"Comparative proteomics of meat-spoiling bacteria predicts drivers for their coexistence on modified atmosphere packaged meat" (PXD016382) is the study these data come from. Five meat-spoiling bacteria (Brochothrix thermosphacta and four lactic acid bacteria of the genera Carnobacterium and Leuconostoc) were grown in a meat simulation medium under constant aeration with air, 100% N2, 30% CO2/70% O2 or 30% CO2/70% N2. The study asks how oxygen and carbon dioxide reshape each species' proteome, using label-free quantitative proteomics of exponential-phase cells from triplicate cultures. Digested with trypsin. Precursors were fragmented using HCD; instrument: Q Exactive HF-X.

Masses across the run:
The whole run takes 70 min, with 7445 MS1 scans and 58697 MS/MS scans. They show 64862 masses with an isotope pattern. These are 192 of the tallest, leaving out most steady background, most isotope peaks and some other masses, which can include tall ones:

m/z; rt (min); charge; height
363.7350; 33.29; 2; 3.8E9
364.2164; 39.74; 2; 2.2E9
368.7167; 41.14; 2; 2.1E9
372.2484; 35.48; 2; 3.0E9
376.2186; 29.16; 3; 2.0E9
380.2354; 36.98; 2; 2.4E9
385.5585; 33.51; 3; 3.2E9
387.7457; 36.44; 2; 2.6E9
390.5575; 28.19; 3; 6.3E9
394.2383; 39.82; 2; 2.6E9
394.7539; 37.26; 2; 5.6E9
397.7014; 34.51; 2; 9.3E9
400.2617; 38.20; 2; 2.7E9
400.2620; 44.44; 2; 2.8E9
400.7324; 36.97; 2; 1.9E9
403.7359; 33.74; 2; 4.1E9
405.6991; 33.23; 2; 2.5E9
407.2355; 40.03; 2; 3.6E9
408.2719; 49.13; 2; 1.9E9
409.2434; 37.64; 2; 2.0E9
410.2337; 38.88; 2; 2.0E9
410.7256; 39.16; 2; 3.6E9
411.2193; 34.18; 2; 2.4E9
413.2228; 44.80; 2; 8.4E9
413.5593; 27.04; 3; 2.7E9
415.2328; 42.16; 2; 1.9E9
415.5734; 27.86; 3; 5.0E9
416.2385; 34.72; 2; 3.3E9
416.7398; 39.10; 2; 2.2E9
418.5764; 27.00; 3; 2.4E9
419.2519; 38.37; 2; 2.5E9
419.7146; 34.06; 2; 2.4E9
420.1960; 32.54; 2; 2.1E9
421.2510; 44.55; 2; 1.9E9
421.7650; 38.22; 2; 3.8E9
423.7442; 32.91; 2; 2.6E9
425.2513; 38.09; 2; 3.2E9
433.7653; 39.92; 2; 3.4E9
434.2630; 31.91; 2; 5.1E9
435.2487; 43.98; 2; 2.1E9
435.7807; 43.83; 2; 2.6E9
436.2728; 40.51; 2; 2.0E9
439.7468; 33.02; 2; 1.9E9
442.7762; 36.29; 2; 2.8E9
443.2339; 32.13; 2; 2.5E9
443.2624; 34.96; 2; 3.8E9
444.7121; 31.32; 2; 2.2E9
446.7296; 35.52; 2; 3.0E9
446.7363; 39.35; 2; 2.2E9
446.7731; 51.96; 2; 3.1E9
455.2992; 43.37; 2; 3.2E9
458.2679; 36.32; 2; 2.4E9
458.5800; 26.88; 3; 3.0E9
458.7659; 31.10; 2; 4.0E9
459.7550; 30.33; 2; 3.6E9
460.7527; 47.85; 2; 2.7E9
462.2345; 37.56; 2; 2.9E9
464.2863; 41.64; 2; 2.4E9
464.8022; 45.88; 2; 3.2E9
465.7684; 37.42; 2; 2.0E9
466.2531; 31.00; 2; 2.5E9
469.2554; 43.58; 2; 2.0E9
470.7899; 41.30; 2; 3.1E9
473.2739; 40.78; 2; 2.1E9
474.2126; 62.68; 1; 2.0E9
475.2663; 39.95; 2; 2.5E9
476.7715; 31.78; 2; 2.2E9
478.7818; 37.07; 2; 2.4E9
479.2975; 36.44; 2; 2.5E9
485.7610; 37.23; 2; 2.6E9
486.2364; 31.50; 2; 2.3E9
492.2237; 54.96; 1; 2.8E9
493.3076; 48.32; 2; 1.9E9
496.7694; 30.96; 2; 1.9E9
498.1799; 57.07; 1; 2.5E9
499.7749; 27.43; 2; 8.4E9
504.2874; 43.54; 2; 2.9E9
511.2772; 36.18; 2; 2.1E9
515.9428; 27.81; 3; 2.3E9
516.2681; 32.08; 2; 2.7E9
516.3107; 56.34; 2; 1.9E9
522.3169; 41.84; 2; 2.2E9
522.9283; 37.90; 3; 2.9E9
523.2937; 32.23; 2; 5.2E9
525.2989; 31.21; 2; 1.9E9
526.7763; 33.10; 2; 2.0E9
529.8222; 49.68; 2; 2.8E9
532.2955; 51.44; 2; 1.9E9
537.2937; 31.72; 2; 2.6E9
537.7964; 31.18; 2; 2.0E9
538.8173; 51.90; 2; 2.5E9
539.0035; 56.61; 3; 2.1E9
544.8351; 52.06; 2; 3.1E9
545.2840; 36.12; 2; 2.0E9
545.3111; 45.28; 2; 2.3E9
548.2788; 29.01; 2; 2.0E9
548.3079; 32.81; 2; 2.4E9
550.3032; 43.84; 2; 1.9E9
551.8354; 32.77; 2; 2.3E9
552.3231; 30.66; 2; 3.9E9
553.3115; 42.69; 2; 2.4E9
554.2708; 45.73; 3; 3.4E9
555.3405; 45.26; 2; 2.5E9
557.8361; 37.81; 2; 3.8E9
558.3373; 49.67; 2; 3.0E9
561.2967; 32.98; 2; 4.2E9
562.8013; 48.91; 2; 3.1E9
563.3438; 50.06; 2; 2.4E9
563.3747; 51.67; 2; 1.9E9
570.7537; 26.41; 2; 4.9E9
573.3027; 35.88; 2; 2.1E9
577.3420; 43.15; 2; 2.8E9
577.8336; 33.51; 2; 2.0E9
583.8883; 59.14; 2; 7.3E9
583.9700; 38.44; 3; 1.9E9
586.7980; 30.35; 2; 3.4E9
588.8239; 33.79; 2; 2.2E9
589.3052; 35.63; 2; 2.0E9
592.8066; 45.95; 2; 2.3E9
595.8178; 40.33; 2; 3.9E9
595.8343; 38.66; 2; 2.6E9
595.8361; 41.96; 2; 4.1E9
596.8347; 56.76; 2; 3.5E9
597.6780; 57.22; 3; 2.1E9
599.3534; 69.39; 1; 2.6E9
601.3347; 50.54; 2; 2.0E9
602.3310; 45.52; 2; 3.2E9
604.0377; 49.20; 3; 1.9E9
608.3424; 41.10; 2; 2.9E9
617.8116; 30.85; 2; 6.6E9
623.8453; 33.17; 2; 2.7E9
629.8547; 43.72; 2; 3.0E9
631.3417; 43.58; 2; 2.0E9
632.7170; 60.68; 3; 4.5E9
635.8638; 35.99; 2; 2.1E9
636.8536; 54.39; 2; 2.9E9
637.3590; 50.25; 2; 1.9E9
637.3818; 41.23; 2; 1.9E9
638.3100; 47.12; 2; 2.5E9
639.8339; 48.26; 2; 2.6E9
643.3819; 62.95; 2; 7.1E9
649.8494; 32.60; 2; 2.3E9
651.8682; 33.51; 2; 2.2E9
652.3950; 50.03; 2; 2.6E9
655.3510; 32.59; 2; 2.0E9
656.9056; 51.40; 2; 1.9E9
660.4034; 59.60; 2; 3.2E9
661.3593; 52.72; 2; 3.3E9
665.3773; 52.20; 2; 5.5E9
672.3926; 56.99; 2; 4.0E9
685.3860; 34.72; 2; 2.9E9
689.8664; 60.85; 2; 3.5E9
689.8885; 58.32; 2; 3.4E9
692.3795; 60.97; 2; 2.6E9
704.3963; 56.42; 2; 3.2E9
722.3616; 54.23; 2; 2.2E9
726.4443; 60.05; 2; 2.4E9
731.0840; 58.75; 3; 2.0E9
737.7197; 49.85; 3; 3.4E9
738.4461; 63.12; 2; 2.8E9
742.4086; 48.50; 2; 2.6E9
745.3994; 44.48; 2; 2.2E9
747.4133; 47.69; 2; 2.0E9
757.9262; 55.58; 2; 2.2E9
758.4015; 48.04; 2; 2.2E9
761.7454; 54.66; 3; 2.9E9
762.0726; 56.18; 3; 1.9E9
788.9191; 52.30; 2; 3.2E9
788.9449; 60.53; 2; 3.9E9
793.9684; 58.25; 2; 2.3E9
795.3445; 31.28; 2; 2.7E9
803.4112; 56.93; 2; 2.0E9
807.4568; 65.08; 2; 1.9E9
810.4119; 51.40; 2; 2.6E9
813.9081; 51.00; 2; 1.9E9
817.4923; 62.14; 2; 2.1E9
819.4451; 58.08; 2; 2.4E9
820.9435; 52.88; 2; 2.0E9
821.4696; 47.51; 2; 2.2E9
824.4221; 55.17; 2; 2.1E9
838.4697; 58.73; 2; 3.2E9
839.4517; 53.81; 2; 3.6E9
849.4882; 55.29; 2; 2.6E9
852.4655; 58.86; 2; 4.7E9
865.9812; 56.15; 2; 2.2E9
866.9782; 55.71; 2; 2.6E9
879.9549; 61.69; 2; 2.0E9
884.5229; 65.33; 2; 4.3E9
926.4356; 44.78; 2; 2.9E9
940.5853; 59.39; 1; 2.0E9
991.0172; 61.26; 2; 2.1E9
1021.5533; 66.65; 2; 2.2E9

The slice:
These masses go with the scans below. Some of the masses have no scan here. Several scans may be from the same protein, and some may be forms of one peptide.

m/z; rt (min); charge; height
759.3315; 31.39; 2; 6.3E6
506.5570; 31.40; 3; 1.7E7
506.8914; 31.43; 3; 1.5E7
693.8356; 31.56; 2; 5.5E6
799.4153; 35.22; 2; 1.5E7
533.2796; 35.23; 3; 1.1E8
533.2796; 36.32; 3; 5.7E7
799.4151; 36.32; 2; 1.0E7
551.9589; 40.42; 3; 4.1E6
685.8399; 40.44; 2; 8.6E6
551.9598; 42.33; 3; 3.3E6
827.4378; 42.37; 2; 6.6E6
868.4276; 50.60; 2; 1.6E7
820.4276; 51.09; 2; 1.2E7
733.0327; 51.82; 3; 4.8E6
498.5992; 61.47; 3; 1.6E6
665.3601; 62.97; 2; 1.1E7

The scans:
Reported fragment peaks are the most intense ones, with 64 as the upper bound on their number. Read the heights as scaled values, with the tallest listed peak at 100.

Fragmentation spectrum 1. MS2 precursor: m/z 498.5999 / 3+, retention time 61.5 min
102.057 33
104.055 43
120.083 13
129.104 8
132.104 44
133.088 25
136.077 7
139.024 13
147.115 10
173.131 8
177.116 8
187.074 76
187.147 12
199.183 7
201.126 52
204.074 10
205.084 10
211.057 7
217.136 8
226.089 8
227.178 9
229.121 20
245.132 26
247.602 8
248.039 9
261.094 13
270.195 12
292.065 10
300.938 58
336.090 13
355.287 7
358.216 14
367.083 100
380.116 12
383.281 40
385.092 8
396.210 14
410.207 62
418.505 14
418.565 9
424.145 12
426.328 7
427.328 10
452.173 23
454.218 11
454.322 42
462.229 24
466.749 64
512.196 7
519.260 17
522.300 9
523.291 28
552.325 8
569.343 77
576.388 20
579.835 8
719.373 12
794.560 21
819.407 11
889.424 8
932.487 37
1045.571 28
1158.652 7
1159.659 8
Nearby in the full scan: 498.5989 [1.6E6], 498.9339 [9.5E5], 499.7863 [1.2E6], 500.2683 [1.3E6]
Interpreted peaks: y2 at 205.084 | b2 at 270.195 | b3 at 383.281 | b4 at 454.322 | b5 at 569.343 | b7 at 819.407 | b7++ at 410.207 | b8 at 932.487 | b8++ at 466.749 | b9 at 1045.571 | b9++ at 523.291 | b10 at 1158.652 | b10++ at 579.835 | y2-H2O at 187.074 | b5-NH3 at 552.325 | a3 at 355.287 | int LL-CO at 199.183 | int LL at 227.178 | int ME at 261.094 | E immonium at 102.057 | M immonium at 104.055 | b10 isotope at 1159.659
Assignment: RLLADPELLLMEG + an aluminium ion in place of three protons (+23.958 Da) (site open) (high, 90%)
From: Dihydrolipoamide acetyltransferase component of pyruvate dehydrogenase complex (pdhC, A0A2X0S2Z0)

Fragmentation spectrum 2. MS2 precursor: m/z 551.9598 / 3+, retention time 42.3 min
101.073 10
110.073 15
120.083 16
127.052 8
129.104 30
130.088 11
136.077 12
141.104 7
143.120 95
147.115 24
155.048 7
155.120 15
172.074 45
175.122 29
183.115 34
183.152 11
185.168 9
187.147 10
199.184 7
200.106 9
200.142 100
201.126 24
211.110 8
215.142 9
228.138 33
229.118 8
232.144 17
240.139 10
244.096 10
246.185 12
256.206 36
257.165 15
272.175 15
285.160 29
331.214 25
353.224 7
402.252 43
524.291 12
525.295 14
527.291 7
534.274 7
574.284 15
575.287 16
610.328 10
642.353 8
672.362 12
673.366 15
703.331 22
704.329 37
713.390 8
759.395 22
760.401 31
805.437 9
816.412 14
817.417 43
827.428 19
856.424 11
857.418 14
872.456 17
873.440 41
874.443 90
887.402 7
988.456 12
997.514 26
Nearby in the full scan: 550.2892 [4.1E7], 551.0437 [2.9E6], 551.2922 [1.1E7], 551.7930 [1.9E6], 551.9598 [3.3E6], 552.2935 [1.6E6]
Interpreted peaks: y1 at 147.115 | y6 at 713.390 | b5 at 527.291 | b8 at 827.428 | y1-NH3 at 130.088 | b6-H2O at 610.328 | a1 at 143.120 | a2 at 256.206 | H immonium at 110.073
Assignment: (+57.02)-IIDGATAQNAMNHIK (very low, 30%)
From: Dihydrolipoamide acetyltransferase component of pyruvate dehydrogenase complex (pdhC, A0A2X0S2Z0), if the peptide is right

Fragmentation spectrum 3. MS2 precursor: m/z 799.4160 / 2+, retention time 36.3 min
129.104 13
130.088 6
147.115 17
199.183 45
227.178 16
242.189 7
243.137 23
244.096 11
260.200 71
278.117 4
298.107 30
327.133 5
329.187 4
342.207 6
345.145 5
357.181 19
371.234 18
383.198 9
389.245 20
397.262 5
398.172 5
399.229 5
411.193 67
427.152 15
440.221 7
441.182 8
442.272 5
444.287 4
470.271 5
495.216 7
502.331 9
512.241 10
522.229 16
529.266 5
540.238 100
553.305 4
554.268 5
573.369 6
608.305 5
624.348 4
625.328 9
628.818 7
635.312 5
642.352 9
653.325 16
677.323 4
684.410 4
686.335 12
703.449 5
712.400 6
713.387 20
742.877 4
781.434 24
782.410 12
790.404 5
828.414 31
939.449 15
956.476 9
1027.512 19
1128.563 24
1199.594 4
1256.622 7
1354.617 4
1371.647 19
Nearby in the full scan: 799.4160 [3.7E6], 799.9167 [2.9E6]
Interpreted peaks: y1 at 147.115 | y2 at 260.200 | y3 at 397.262 | y6 at 713.387 | y7 at 828.414 | y9 at 1027.512 | y10 at 1128.563 | y11 at 1199.594 | y12 at 1256.622 | y12++ at 628.818 | y13 at 1371.647 | y13++ at 686.335 | y14++ at 742.877 | b2 at 227.178 | b3 at 342.207 | b4 at 399.229 | b5 at 470.271 | b7 at 642.352 | b10 at 956.476 | y1-H2O at 129.104 | y1-NH3 at 130.088 | y2-H2O at 242.189 | y13-NH3 at 1354.617 | y13-H2O++ at 677.323 | b6-H2O at 553.305 | b7-H2O at 624.348 | b10-NH3 at 939.449 | a2 at 199.183 | a4 at 371.234 | a5 at 442.272 | precursor-H2O++ at 790.404 | int DGA at 244.096 | int DGAT at 345.145 | int IDGA at 357.181
Assignment: IIDGATAQN(+0.98)AMNHIK (high, 95%)
From: Dihydrolipoamide acetyltransferase component of pyruvate dehydrogenase complex (pdhC, A0A2X0S2Z0)

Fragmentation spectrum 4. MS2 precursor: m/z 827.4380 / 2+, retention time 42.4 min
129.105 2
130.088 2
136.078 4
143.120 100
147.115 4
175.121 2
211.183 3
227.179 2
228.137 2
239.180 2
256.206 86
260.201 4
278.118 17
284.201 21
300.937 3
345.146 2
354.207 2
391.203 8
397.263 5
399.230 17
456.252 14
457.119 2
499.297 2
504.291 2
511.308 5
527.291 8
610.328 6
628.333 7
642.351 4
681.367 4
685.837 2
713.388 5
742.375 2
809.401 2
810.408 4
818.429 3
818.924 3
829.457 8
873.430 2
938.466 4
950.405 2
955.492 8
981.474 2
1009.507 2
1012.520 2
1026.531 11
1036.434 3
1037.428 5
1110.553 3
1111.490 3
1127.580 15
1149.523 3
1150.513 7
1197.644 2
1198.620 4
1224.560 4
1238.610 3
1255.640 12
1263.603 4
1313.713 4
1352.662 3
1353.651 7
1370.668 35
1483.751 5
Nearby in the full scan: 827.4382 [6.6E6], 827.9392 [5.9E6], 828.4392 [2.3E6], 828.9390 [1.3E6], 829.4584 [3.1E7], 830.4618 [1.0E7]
Relative to scan 3, this peptide measures about 56.04 Da heavier. Recurring here: scan 3's y1, y2, y3 and y6. Moved by the same mass: that scan's b10 to 1012.520, y11 to 1255.640 (y12 here).
Interpreted peaks: y1 at 147.115 | y2 at 260.201 | y3 at 397.263 | y4 at 511.308 | y5 at 642.351 | y6 at 713.388 | y8 at 955.492 | y9 at 1026.531 | y10 at 1127.580 | y11 at 1198.620 | y12 at 1255.640 | y13 at 1370.668 | y13++ at 685.837 | y14 at 1483.751 | y14++ at 742.375 | b2 at 284.201 | b3 at 399.230 | b4 at 456.252 | b5 at 527.291 | b6 at 628.333 | b10 at 1012.520 | y1-H2O at 129.105 | y1-NH3 at 130.088 | y8-NH3 at 938.466 | y9-NH3 at 1009.507 | y10-NH3 at 1110.553 | y12-NH3 at 1238.610 | y13-H2O at 1352.662 | y13-NH3 at 1353.651 | b6-H2O at 610.328 | b7-H2O at 681.367 | b8-NH3 at 810.408 | a1 at 143.120 | a2 at 256.206 | a5 at 499.297 | precursor-H2O++ at 818.429 | precursor-NH3++ at 818.924 | int DGAT at 345.146
Assignment: (+57.02)-IIDGATAQNAMNHIK (high, 85%)
From: Dihydrolipoamide acetyltransferase component of pyruvate dehydrogenase complex (pdhC, A0A2X0S2Z0)

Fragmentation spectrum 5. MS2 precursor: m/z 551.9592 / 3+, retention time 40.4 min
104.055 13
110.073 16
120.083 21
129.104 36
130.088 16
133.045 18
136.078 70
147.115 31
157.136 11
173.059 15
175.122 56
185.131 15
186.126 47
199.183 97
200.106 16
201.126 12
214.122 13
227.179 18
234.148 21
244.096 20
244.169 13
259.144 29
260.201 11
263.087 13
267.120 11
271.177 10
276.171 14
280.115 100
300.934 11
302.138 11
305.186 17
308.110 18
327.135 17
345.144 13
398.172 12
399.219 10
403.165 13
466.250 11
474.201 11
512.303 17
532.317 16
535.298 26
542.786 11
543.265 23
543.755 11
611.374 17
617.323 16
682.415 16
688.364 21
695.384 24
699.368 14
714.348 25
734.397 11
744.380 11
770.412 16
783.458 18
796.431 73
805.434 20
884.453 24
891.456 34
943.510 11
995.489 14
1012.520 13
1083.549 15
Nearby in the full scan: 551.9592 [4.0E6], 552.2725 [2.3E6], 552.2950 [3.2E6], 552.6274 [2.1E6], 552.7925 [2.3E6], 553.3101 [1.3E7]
Relative to scan 3, this peptide measures about 56.04 Da heavier. The peaks in common include that scan's b2, y1 and y2. Moved by the same mass, divided by the ion's charge: that scan's y9 to 1083.549, y13++ to 714.348.
Interpreted peaks: y1 at 147.115 | y2 at 260.201 | y5 at 699.368 | y8 at 1012.520 | y9 at 1083.549 | y13++ at 714.348 | b2 at 227.179 | b8 at 770.412 | b9 at 884.453 | y1-H2O at 129.104 | y1-NH3 at 130.088 | y8-NH3 at 995.489 | a2 at 199.183 | int DGA at 244.096 | int DGAT at 345.144 | M immonium at 104.055 | H immonium at 110.073
Assignment: IIDGATAQNAMNH(+57.02)IK (moderate, 65%) or IIDGATAQNAM(+57.02)NHIK (very low, 5%)
The fragments leave the site open.
From: Dihydrolipoamide acetyltransferase component of pyruvate dehydrogenase complex (pdhC, A0A2X0S2Z0), if the peptide is right

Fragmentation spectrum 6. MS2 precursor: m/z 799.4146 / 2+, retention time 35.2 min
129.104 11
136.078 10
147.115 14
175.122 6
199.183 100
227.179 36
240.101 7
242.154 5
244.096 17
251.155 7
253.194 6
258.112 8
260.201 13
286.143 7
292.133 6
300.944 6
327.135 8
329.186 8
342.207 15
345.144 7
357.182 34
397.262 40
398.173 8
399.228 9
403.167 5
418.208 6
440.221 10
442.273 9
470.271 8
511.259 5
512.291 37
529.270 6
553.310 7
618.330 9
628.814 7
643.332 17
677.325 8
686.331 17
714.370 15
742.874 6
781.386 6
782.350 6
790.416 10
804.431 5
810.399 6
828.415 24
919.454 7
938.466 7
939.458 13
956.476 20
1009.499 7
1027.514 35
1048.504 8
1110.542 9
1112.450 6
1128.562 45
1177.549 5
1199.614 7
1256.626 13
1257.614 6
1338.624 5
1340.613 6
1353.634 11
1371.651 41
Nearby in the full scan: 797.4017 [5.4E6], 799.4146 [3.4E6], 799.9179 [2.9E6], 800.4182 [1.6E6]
Same precursor as scan 3. A modification may sit on another residue here, which would move the fragments between the two sites. The peaks in common include scan 3's y7, y9, y10, y12, y12++, y13, y13++ and y14++.
Interpreted peaks: y1 at 147.115 | y2 at 260.201 | y3 at 397.262 | y4 at 512.291 | y5 at 643.332 | y6 at 714.370 | y7 at 828.415 | y8 at 956.476 | y9 at 1027.514 | y10 at 1128.562 | y12 at 1256.626 | y12++ at 628.814 | y13 at 1371.651 | y13++ at 686.331 | y14++ at 742.874 | b2 at 227.179 | b3 at 342.207 | b4 at 399.228 | b5 at 470.271 | b13 at 1338.624 | y1-H2O at 129.104 | y8-NH3 at 939.458 | y10-H2O at 1110.542 | y13-H2O at 1353.634 | y13-H2O++ at 677.325 | b6-H2O at 553.310 | b10-NH3 at 938.466 | a2 at 199.183 | a5 at 442.273 | precursor-H2O++ at 790.416 | int DGA at 244.096 | int HI at 251.155 | int IDG at 286.143 | int DGAT at 345.144 | int IDGA at 357.182
Assignment: IIDGATAQNAMN(+0.98)HIK (very high, 99%)
From: Dihydrolipoamide acetyltransferase component of pyruvate dehydrogenase complex (pdhC, A0A2X0S2Z0)

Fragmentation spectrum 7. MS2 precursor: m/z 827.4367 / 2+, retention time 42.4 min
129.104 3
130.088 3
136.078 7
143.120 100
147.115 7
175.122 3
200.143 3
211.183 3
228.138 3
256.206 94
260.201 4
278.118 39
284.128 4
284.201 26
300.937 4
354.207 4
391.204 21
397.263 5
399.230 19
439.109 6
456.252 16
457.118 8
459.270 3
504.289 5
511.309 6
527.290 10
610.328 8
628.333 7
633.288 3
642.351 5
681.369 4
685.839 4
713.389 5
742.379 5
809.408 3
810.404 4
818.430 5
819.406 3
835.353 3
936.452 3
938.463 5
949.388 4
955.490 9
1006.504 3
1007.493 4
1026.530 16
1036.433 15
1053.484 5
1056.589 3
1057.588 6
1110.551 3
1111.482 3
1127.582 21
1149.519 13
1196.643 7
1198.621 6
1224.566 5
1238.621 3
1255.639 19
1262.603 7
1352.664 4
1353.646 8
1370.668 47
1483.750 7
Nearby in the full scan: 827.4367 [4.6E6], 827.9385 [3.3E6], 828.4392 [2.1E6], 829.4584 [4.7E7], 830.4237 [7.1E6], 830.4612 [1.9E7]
The same precursor as scan 4 and at about the same time. Recurring here: that scan's y9, y10, y11, y12, y13, y13++, y14 and y14++.
Interpreted peaks: y1 at 147.115 | y2 at 260.201 | y3 at 397.263 | y4 at 511.309 | y5 at 642.351 | y6 at 713.389 | y8 at 955.490 | y9 at 1026.530 | y10 at 1127.582 | y11 at 1198.621 | y12 at 1255.639 | y13 at 1370.668 | y13++ at 685.839 | y14 at 1483.750 | y14++ at 742.379 | b2 at 284.201 | b3 at 399.230 | b4 at 456.252 | b5 at 527.290 | b6 at 628.333 | y1-H2O at 129.104 | y1-NH3 at 130.088 | y8-NH3 at 938.463 | y10-NH3 at 1110.551 | y12-NH3 at 1238.621 | y13-H2O at 1352.664 | y13-NH3 at 1353.646 | b6-H2O at 610.328 | b7-H2O at 681.369 | b8-NH3 at 810.404 | a1 at 143.120 | a2 at 256.206 | precursor-H2O++ at 818.430
Assignment: (+57.02)-IIDGATAQNAMNHIK (moderate, 80%)
From: Dihydrolipoamide acetyltransferase component of pyruvate dehydrogenase complex (pdhC, A0A2X0S2Z0), if the peptide is right

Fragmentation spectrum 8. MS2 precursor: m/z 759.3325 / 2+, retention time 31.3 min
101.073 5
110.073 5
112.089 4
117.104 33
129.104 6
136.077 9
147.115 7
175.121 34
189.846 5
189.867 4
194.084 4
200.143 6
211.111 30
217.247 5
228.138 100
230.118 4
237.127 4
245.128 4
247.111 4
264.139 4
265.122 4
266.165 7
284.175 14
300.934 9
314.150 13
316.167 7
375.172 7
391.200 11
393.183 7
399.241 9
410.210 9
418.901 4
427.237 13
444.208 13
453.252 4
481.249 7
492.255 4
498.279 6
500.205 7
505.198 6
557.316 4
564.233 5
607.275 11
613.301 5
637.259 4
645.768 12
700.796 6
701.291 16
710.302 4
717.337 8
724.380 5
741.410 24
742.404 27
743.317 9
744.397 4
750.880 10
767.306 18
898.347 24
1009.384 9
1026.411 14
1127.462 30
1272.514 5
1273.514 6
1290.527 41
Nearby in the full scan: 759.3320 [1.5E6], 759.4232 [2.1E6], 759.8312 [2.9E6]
Interpreted peaks: y1 at 147.115 | y2 at 284.175 | y3 at 444.208 | y4 at 607.275 | y5 at 767.306 | y6 at 898.347 | y7 at 1026.411 | y8 at 1127.462 | y8++ at 564.233 | y9 at 1290.527 | y9++ at 645.768 | b2 at 228.138 | b3 at 391.200 | b4 at 492.255 | y1-H2O at 129.104 | y2-H2O at 266.165 | y7-NH3 at 1009.384 | y7-NH3++ at 505.198 | y9-H2O at 1272.514 | y9-NH3 at 1273.514 | y9-NH3++ at 637.259 | y10-H2O++ at 700.796 | y10-NH3++ at 701.291 | b2-NH3 at 211.111 | a2 at 200.143 | int TQ at 230.118 | int YT-CO at 237.127 | int YT-H2O at 247.111 | int YT at 265.122 | int QYT-H2O at 375.172 | int QYT at 393.183 | Q immonium at 101.073 | H immonium at 110.073 | Y immonium at 136.077
Assignment: VQYTQMC(+57.02)YC(+57.02)HK (very high, 99%)
From: Uncharacterized protein (BTBSAS_70123, A0A1D2LG58)

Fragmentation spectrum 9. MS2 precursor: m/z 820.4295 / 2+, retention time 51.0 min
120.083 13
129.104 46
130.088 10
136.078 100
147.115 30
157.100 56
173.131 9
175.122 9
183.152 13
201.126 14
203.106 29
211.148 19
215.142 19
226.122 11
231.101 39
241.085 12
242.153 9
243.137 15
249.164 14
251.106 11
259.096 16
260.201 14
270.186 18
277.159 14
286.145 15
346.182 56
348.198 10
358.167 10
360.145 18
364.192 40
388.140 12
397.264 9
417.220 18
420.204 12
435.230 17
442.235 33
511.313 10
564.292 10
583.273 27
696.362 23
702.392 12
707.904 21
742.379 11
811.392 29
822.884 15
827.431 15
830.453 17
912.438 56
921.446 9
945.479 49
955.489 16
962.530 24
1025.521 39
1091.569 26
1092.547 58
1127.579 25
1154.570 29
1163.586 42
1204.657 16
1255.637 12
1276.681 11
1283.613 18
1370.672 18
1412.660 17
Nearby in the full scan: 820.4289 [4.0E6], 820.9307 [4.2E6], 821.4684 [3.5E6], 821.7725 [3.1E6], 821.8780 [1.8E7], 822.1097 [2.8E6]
Against scan 4, the neutral mass is about 14.02 Da lighter. The peaks in common include scan 4's y2, y3, y4, y8, y10, y12, y13 and y14++. Moved by the same mass: that scan's b2 to 270.186, b4 to 442.235.
Interpreted peaks: y1 at 147.115 | y2 at 260.201 | y3 at 397.264 | y4 at 511.313 | y7 at 827.431 | y8 at 955.489 | y10 at 1127.579 | y10++ at 564.292 | y12 at 1255.637 | y13 at 1370.672 | y14++ at 742.379 | b1 at 157.100 | b2 at 270.186 | b4 at 442.235 | y1-NH3 at 130.088 | y6-NH3 at 696.362 | a1 at 129.104 | int IDG at 286.145
Assignment: (+43.01)-IIDGATAQNAMNHIK (high, 85%)
From: Dihydrolipoamide acetyltransferase component of pyruvate dehydrogenase complex (pdhC, A0A2X0S2Z0)

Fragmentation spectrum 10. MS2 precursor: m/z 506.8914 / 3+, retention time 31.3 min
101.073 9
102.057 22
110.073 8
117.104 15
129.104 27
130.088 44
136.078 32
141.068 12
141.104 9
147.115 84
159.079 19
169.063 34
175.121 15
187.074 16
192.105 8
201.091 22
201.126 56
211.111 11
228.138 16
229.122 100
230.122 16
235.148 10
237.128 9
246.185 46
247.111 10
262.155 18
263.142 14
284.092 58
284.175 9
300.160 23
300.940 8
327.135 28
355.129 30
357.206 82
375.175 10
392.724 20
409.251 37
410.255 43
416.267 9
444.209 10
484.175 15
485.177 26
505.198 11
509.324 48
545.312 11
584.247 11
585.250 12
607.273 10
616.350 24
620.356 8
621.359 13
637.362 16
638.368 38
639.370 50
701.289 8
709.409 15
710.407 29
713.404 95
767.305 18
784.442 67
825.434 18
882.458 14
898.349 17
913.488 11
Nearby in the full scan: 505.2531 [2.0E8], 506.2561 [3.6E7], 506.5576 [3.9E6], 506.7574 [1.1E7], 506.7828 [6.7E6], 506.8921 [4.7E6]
Interpreted peaks: y1 at 147.115 | y2 at 284.175 | y3 at 444.209 | y4 at 607.273 | y5 at 767.305 | y6 at 898.349 | b2 at 228.138 | y1-H2O at 129.104 | y1-NH3 at 130.088 | y7-NH3++ at 505.198 | y10-NH3++ at 701.289 | b2-NH3 at 211.111 | Q immonium at 101.073 | H immonium at 110.073 | Y immonium at 136.078
Assignment: VQYTQMC(+57.02)YC(+57.02)HK as its M+1 isotope (very high, 99%)
From: Uncharacterized protein (BTBSAS_70123, A0A1D2LG58)

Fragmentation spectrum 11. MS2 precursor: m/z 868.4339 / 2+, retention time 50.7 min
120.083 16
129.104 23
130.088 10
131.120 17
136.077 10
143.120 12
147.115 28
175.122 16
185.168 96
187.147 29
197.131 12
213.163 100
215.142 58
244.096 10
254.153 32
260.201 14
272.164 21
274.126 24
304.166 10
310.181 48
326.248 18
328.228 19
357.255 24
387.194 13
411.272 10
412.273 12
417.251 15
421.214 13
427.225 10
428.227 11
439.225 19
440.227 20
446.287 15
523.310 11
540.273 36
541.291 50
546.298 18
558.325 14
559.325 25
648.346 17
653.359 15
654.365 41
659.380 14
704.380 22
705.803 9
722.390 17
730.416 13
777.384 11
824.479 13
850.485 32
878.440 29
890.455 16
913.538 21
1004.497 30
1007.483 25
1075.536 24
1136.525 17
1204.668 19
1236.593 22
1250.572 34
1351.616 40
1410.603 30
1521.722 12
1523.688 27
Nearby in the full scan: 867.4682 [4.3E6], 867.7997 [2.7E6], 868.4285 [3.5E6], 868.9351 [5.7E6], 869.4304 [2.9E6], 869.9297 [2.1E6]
Interpreted peaks: y1 at 147.115 | y2 at 260.201 | y3 at 446.287 | y5 at 648.346 | y6 at 777.384 | y7 at 878.440 | y8 at 1007.483 | y9 at 1136.525 | y10 at 1250.572 | y11 at 1410.603 | y11++ at 705.803 | y12 at 1523.688 | b2 at 213.163 | b3 at 326.248 | y1-H2O at 129.104 | y1-NH3 at 130.088 | a2 at 185.168
Assignment: VILC(+57.02)NEETESDWLK (high, 90%)
From: Uncharacterized protein (BTBSAS_70123, A0A1D2LG58)

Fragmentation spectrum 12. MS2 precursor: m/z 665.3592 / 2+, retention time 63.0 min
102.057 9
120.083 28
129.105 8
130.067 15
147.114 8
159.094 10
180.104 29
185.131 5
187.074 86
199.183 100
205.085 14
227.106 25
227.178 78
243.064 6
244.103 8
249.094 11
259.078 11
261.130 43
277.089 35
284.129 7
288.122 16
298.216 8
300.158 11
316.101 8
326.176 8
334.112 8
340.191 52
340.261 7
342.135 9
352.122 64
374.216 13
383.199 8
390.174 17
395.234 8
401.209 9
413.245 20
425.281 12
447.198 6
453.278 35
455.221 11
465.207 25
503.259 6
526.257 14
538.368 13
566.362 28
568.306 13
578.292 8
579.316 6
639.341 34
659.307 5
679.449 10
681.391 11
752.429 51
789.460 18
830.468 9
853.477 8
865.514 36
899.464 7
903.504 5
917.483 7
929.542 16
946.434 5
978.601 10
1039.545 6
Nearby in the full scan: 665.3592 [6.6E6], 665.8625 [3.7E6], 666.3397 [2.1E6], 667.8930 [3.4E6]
Interpreted peaks: y2 at 205.085 | y3 at 352.122 | y4 at 465.207 | y5 at 578.292 | y8 at 917.483 | b2 at 227.178 | b3 at 298.216 | b4 at 413.245 | b6 at 639.341 | b7 at 752.429 | b8 at 865.514 | b9 at 978.601 | y2-H2O at 187.074 | y3-CH4SO at 288.122 | y3-H2O at 334.112 | y4-CH4SO at 401.209 | y4-H2O at 447.198 | y8-CH4SO at 853.477 | y8-H2O at 899.464 | y10-CH4SO at 1039.545 | b4-H2O at 395.234 | a2 at 199.183 | int LA at 185.131 | int PE at 227.106 | int M(+15.99)E-CO at 249.094 | int M(+15.99)E-H2O at 259.078 | int LM(+15.99) at 261.130 | int M(+15.99)E at 277.089 | int ADP at 284.129 | int LAD at 300.158 | int PEL at 340.191 | int DPE at 342.135 | int LLM(+15.99) at 374.216 | int LM(+15.99)E at 390.174 | int PELL at 453.278 | int DPEL at 455.221 | int LLM(+15.99)E at 503.259 | int PELLL at 566.362 | E immonium at 102.057
Assignment: LLADPELLLM(+15.99)EG (very high, 99%)
From: Dihydrolipoamide acetyltransferase component of pyruvate dehydrogenase complex (pdhC, A0A2X0S2Z0)
Probable co-eluting peptide: DKGETGAWTFNPIDFLGK/3 at m/z 666.01, with y1 at 147.114 | b7 at 659.307 | y7 at 789.460 | y8 at 903.504 | b9 at 946.434

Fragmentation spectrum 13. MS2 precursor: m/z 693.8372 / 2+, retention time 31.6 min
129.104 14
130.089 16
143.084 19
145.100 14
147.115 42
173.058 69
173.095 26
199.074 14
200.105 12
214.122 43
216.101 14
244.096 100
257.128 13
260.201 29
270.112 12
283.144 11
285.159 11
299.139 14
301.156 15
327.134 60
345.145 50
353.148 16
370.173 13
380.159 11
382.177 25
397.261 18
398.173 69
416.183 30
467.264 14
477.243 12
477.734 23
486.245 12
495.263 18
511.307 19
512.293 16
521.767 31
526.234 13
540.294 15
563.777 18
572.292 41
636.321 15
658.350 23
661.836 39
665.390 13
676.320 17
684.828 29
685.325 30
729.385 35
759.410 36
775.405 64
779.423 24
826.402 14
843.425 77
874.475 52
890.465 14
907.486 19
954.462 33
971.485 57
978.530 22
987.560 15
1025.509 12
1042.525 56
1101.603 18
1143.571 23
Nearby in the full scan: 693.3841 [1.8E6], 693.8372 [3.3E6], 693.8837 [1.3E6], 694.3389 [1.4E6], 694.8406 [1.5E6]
Compared with scan 4, the neutral mass is about 267.20 Da lighter. Recurring here: scan 4's y1, y2, y3 and y4.
Interpreted peaks: y1 at 147.115 | y2 at 260.201 | y3 at 397.261 | y4 at 511.307 | y5 at 658.350 | y6 at 729.385 | y7 at 843.425 | y8 at 971.485 | y8++ at 486.245 | y9 at 1042.525 | y9++ at 521.767 | y10 at 1143.571 | y10++ at 572.292 | y12++ at 636.321 | b2 at 173.058 | b3 at 244.096 | b4 at 345.145 | b5 at 416.183 | y1-H2O at 129.104 | y1-NH3 at 130.089 | y7-CH4SO at 779.423 | y7-NH3 at 826.402 | y8-CH4SO at 907.486 | y8-NH3 at 954.462 | y8-NH3++ at 477.734 | y9-CH4SO at 978.530 | y10-CH4SO++ at 540.294 | y10-NH3++ at 563.777 | b4-H2O at 327.134 | b5-H2O at 398.173 | b6-H2O at 526.234 | a3 at 216.101 | precursor-CH4SO++ at 661.836 | precursor-H2O++ at 684.828 | precursor-NH3++ at 685.325 | int AT-CO at 145.100 | int AT at 173.095 | int AQ at 200.105 | int TAQ-H2O at 283.144 | int TAQ at 301.156
Assignment: DGATAQNAM(+15.99)NHIK (very high, 99%)
From: Dihydrolipoamide acetyltransferase component of pyruvate dehydrogenase complex (pdhC, A0A2X0S2Z0)

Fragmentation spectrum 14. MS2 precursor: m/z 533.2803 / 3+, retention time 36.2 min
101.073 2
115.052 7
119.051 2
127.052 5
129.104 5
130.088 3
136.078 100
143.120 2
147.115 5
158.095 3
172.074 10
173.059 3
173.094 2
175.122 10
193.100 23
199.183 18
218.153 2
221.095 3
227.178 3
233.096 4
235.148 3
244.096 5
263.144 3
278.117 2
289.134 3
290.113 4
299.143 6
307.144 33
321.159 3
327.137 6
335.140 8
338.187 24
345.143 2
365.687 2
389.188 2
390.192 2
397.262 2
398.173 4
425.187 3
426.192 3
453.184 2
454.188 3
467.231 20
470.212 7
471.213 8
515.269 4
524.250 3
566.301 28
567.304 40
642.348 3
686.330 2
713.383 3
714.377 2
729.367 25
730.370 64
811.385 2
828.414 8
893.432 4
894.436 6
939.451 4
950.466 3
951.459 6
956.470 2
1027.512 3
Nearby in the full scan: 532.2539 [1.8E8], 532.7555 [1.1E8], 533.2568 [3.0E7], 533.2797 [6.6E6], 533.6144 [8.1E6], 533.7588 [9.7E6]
The same neutral mass as scan 3, at another charge and at about the same time. Recurring here: scan 3's b7, b10, y1, y3, y6, y7, y9 and y13++.
Interpreted peaks: y1 at 147.115 | y3 at 397.262 | y6 at 713.383 | y7 at 828.414 | y9 at 1027.512 | y13++ at 686.330 | b2 at 227.178 | b7 at 642.348 | b10 at 956.470 | y1-H2O at 129.104 | y1-NH3 at 130.088 | y7-NH3 at 811.385 | b10-NH3 at 939.451 | a2 at 199.183 | Q immonium at 101.073
Assignment: IIDGATAQN(+0.98)AMNHIK (moderate, 80%) or IIDGATAQNAMN(+0.98)HIK (very low, 5%)
The fragments leave the site open.
From: Dihydrolipoamide acetyltransferase component of pyruvate dehydrogenase complex (pdhC, A0A2X0S2Z0)

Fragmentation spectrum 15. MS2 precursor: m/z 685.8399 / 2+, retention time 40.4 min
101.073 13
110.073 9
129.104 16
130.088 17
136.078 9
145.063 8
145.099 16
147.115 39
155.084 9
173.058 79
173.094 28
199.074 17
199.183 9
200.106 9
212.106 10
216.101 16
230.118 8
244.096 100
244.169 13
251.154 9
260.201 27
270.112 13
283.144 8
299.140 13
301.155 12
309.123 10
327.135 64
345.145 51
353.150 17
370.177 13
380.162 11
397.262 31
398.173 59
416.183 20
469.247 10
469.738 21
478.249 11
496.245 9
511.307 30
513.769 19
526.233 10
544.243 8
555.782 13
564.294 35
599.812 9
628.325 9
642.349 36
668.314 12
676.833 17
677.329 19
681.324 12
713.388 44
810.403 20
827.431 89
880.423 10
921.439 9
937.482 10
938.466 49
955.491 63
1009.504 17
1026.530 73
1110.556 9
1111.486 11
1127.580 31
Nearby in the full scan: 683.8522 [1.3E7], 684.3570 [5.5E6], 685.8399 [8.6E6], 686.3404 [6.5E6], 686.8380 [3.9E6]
Compared with scan 13, the neutral mass is about 15.99 Da lighter. Recurring here: that scan's b2, b3, b4, b5, y1, y2, y3 and y4. Shifted by that mass, divided by the ion's charge: scan 13's y5 to 642.349, y6 to 713.388, y7 to 827.431, y8 to 955.491, y8++ to 478.249.
Interpreted peaks: y1 at 147.115 | y2 at 260.201 | y3 at 397.262 | y4 at 511.307 | y5 at 642.349 | y6 at 713.388 | y7 at 827.431 | y8 at 955.491 | y8++ at 478.249 | y9 at 1026.530 | y9++ at 513.769 | y10 at 1127.580 | y10++ at 564.294 | y11++ at 599.812 | y12++ at 628.325 | b2 at 173.058 | b3 at 244.096 | b4 at 345.145 | b5 at 416.183 | b6 at 544.243 | y1-H2O at 129.104 | y1-NH3 at 130.088 | y7-NH3 at 810.403 | y8-NH3 at 938.466 | y8-NH3++ at 469.738 | y9-NH3 at 1009.504 | y10-NH3 at 1110.556 | y10-NH3++ at 555.782 | b4-H2O at 327.135 | b5-H2O at 398.173 | b6-H2O at 526.233 | a2 at 145.063 | a3 at 216.101 | precursor-H2O++ at 676.833 | precursor-NH3++ at 677.329 | int AT-CO at 145.099 | int AT-H2O at 155.084 | int AT at 173.094 | int AQ at 200.106 | int GAT-H2O at 212.106 | int GAT at 230.118 | int HI at 251.154 | int TAQ-H2O at 283.144 | int TAQ at 301.155 | int MNHI at 496.245 | Q immonium at 101.073 | H immonium at 110.073
Assignment: DGATAQNAMNHIK (very high, 99%)
From: Dihydrolipoamide acetyltransferase component of pyruvate dehydrogenase complex (pdhC, A0A2X0S2Z0)

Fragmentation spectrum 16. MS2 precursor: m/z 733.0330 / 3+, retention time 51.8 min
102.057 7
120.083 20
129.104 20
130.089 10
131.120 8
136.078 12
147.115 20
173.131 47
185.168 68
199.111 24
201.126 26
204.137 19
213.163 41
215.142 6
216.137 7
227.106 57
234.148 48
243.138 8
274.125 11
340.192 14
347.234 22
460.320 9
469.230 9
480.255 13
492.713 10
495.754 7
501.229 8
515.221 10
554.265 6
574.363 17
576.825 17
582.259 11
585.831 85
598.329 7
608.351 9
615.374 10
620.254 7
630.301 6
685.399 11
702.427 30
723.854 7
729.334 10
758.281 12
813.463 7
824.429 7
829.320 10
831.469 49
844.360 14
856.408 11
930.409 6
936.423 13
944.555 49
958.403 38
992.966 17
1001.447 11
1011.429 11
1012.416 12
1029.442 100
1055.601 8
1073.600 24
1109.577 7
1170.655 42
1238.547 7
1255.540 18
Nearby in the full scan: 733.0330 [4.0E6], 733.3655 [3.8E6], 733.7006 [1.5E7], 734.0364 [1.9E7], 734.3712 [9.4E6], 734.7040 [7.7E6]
Compared with scan 11, the neutral mass is about 461.22 Da heavier. The peaks in common include that scan's b2 and y1. Shifted by that mass, divided by the ion's charge: scan 11's y5 to 1109.577 (y9 here), y11++ to 936.423 (y15++ here).
Interpreted peaks: y1 at 147.115 | y2 at 204.137 | y4 at 480.255 | y5 at 608.351 | y9 at 1109.577 | y14++ at 856.408 | y15++ at 936.423 | y16++ at 992.966 | b2 at 213.163 | y1-H2O at 129.104 | y1-NH3 at 130.089 | a2 at 185.168 | E immonium at 102.057 | F immonium at 120.083
Assignment: VILC(+57.02)NEETESDWLKFEGK (high, 90%)
From: Uncharacterized protein (BTBSAS_70123, A0A1D2LG58)

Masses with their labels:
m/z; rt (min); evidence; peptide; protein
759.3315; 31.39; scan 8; VQYTQMC(+57.02)YC(+57.02)HK; Uncharacterized protein (A0A1D2LG58)
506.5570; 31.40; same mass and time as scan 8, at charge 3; VQYTQMC(+57.02)YC(+57.02)HK; Uncharacterized protein (A0A1D2LG58)
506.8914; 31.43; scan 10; VQYTQMC(+57.02)YC(+57.02)HK as its M+1 isotope; Uncharacterized protein (A0A1D2LG58)
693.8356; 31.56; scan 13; DGATAQNAM(+15.99)NHIK; pdhC
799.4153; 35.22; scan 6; IIDGATAQNAMN(+0.98)HIK; pdhC
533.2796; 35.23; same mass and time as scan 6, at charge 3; IIDGATAQNAMN(+0.98)HIK; pdhC
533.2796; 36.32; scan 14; IIDGATAQN(+0.98)AMNHIK (site uncertain); pdhC
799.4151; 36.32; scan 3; IIDGATAQN(+0.98)AMNHIK; pdhC
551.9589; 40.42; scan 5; IIDGATAQNAMNH(+57.02)IK (uncertain); pdhC, if the peptide is right
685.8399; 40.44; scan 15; DGATAQNAMNHIK; pdhC
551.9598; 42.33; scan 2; (+57.02)-IIDGATAQNAMNHIK (only a guess); pdhC, if the peptide is right
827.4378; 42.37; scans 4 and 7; (+57.02)-IIDGATAQNAMNHIK; pdhC
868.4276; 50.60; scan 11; VILC(+57.02)NEETESDWLK; Uncharacterized protein (A0A1D2LG58)
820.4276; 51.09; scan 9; (+43.01)-IIDGATAQNAMNHIK; pdhC
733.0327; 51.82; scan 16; VILC(+57.02)NEETESDWLKFEGK; Uncharacterized protein (A0A1D2LG58)
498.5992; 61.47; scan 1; RLLADPELLLMEG and an aluminium ion in place of three protons (+23.958 Da), position not fixed by the fragments; pdhC
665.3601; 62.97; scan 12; LLADPELLLM(+15.99)EG; pdhC

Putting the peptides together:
- Scans 1, 3, 4, 6, 9, 12, 13, 14 and 15: 4 peptides of Dihydrolipoamide acetyltransferase component of pyruvate dehydrogenase complex (pdhC, A0A2X0S2Z0). These scans cover residues 412-439 of its 439 residues. Scans 2, 5 and 7 may belong here too.
- Scans 8, 10, 11 and 16: 3 peptides of Uncharacterized protein (BTBSAS_70123, A0A1D2LG58). These scans cover residues 149-159 and 171-188 of its 218 residues.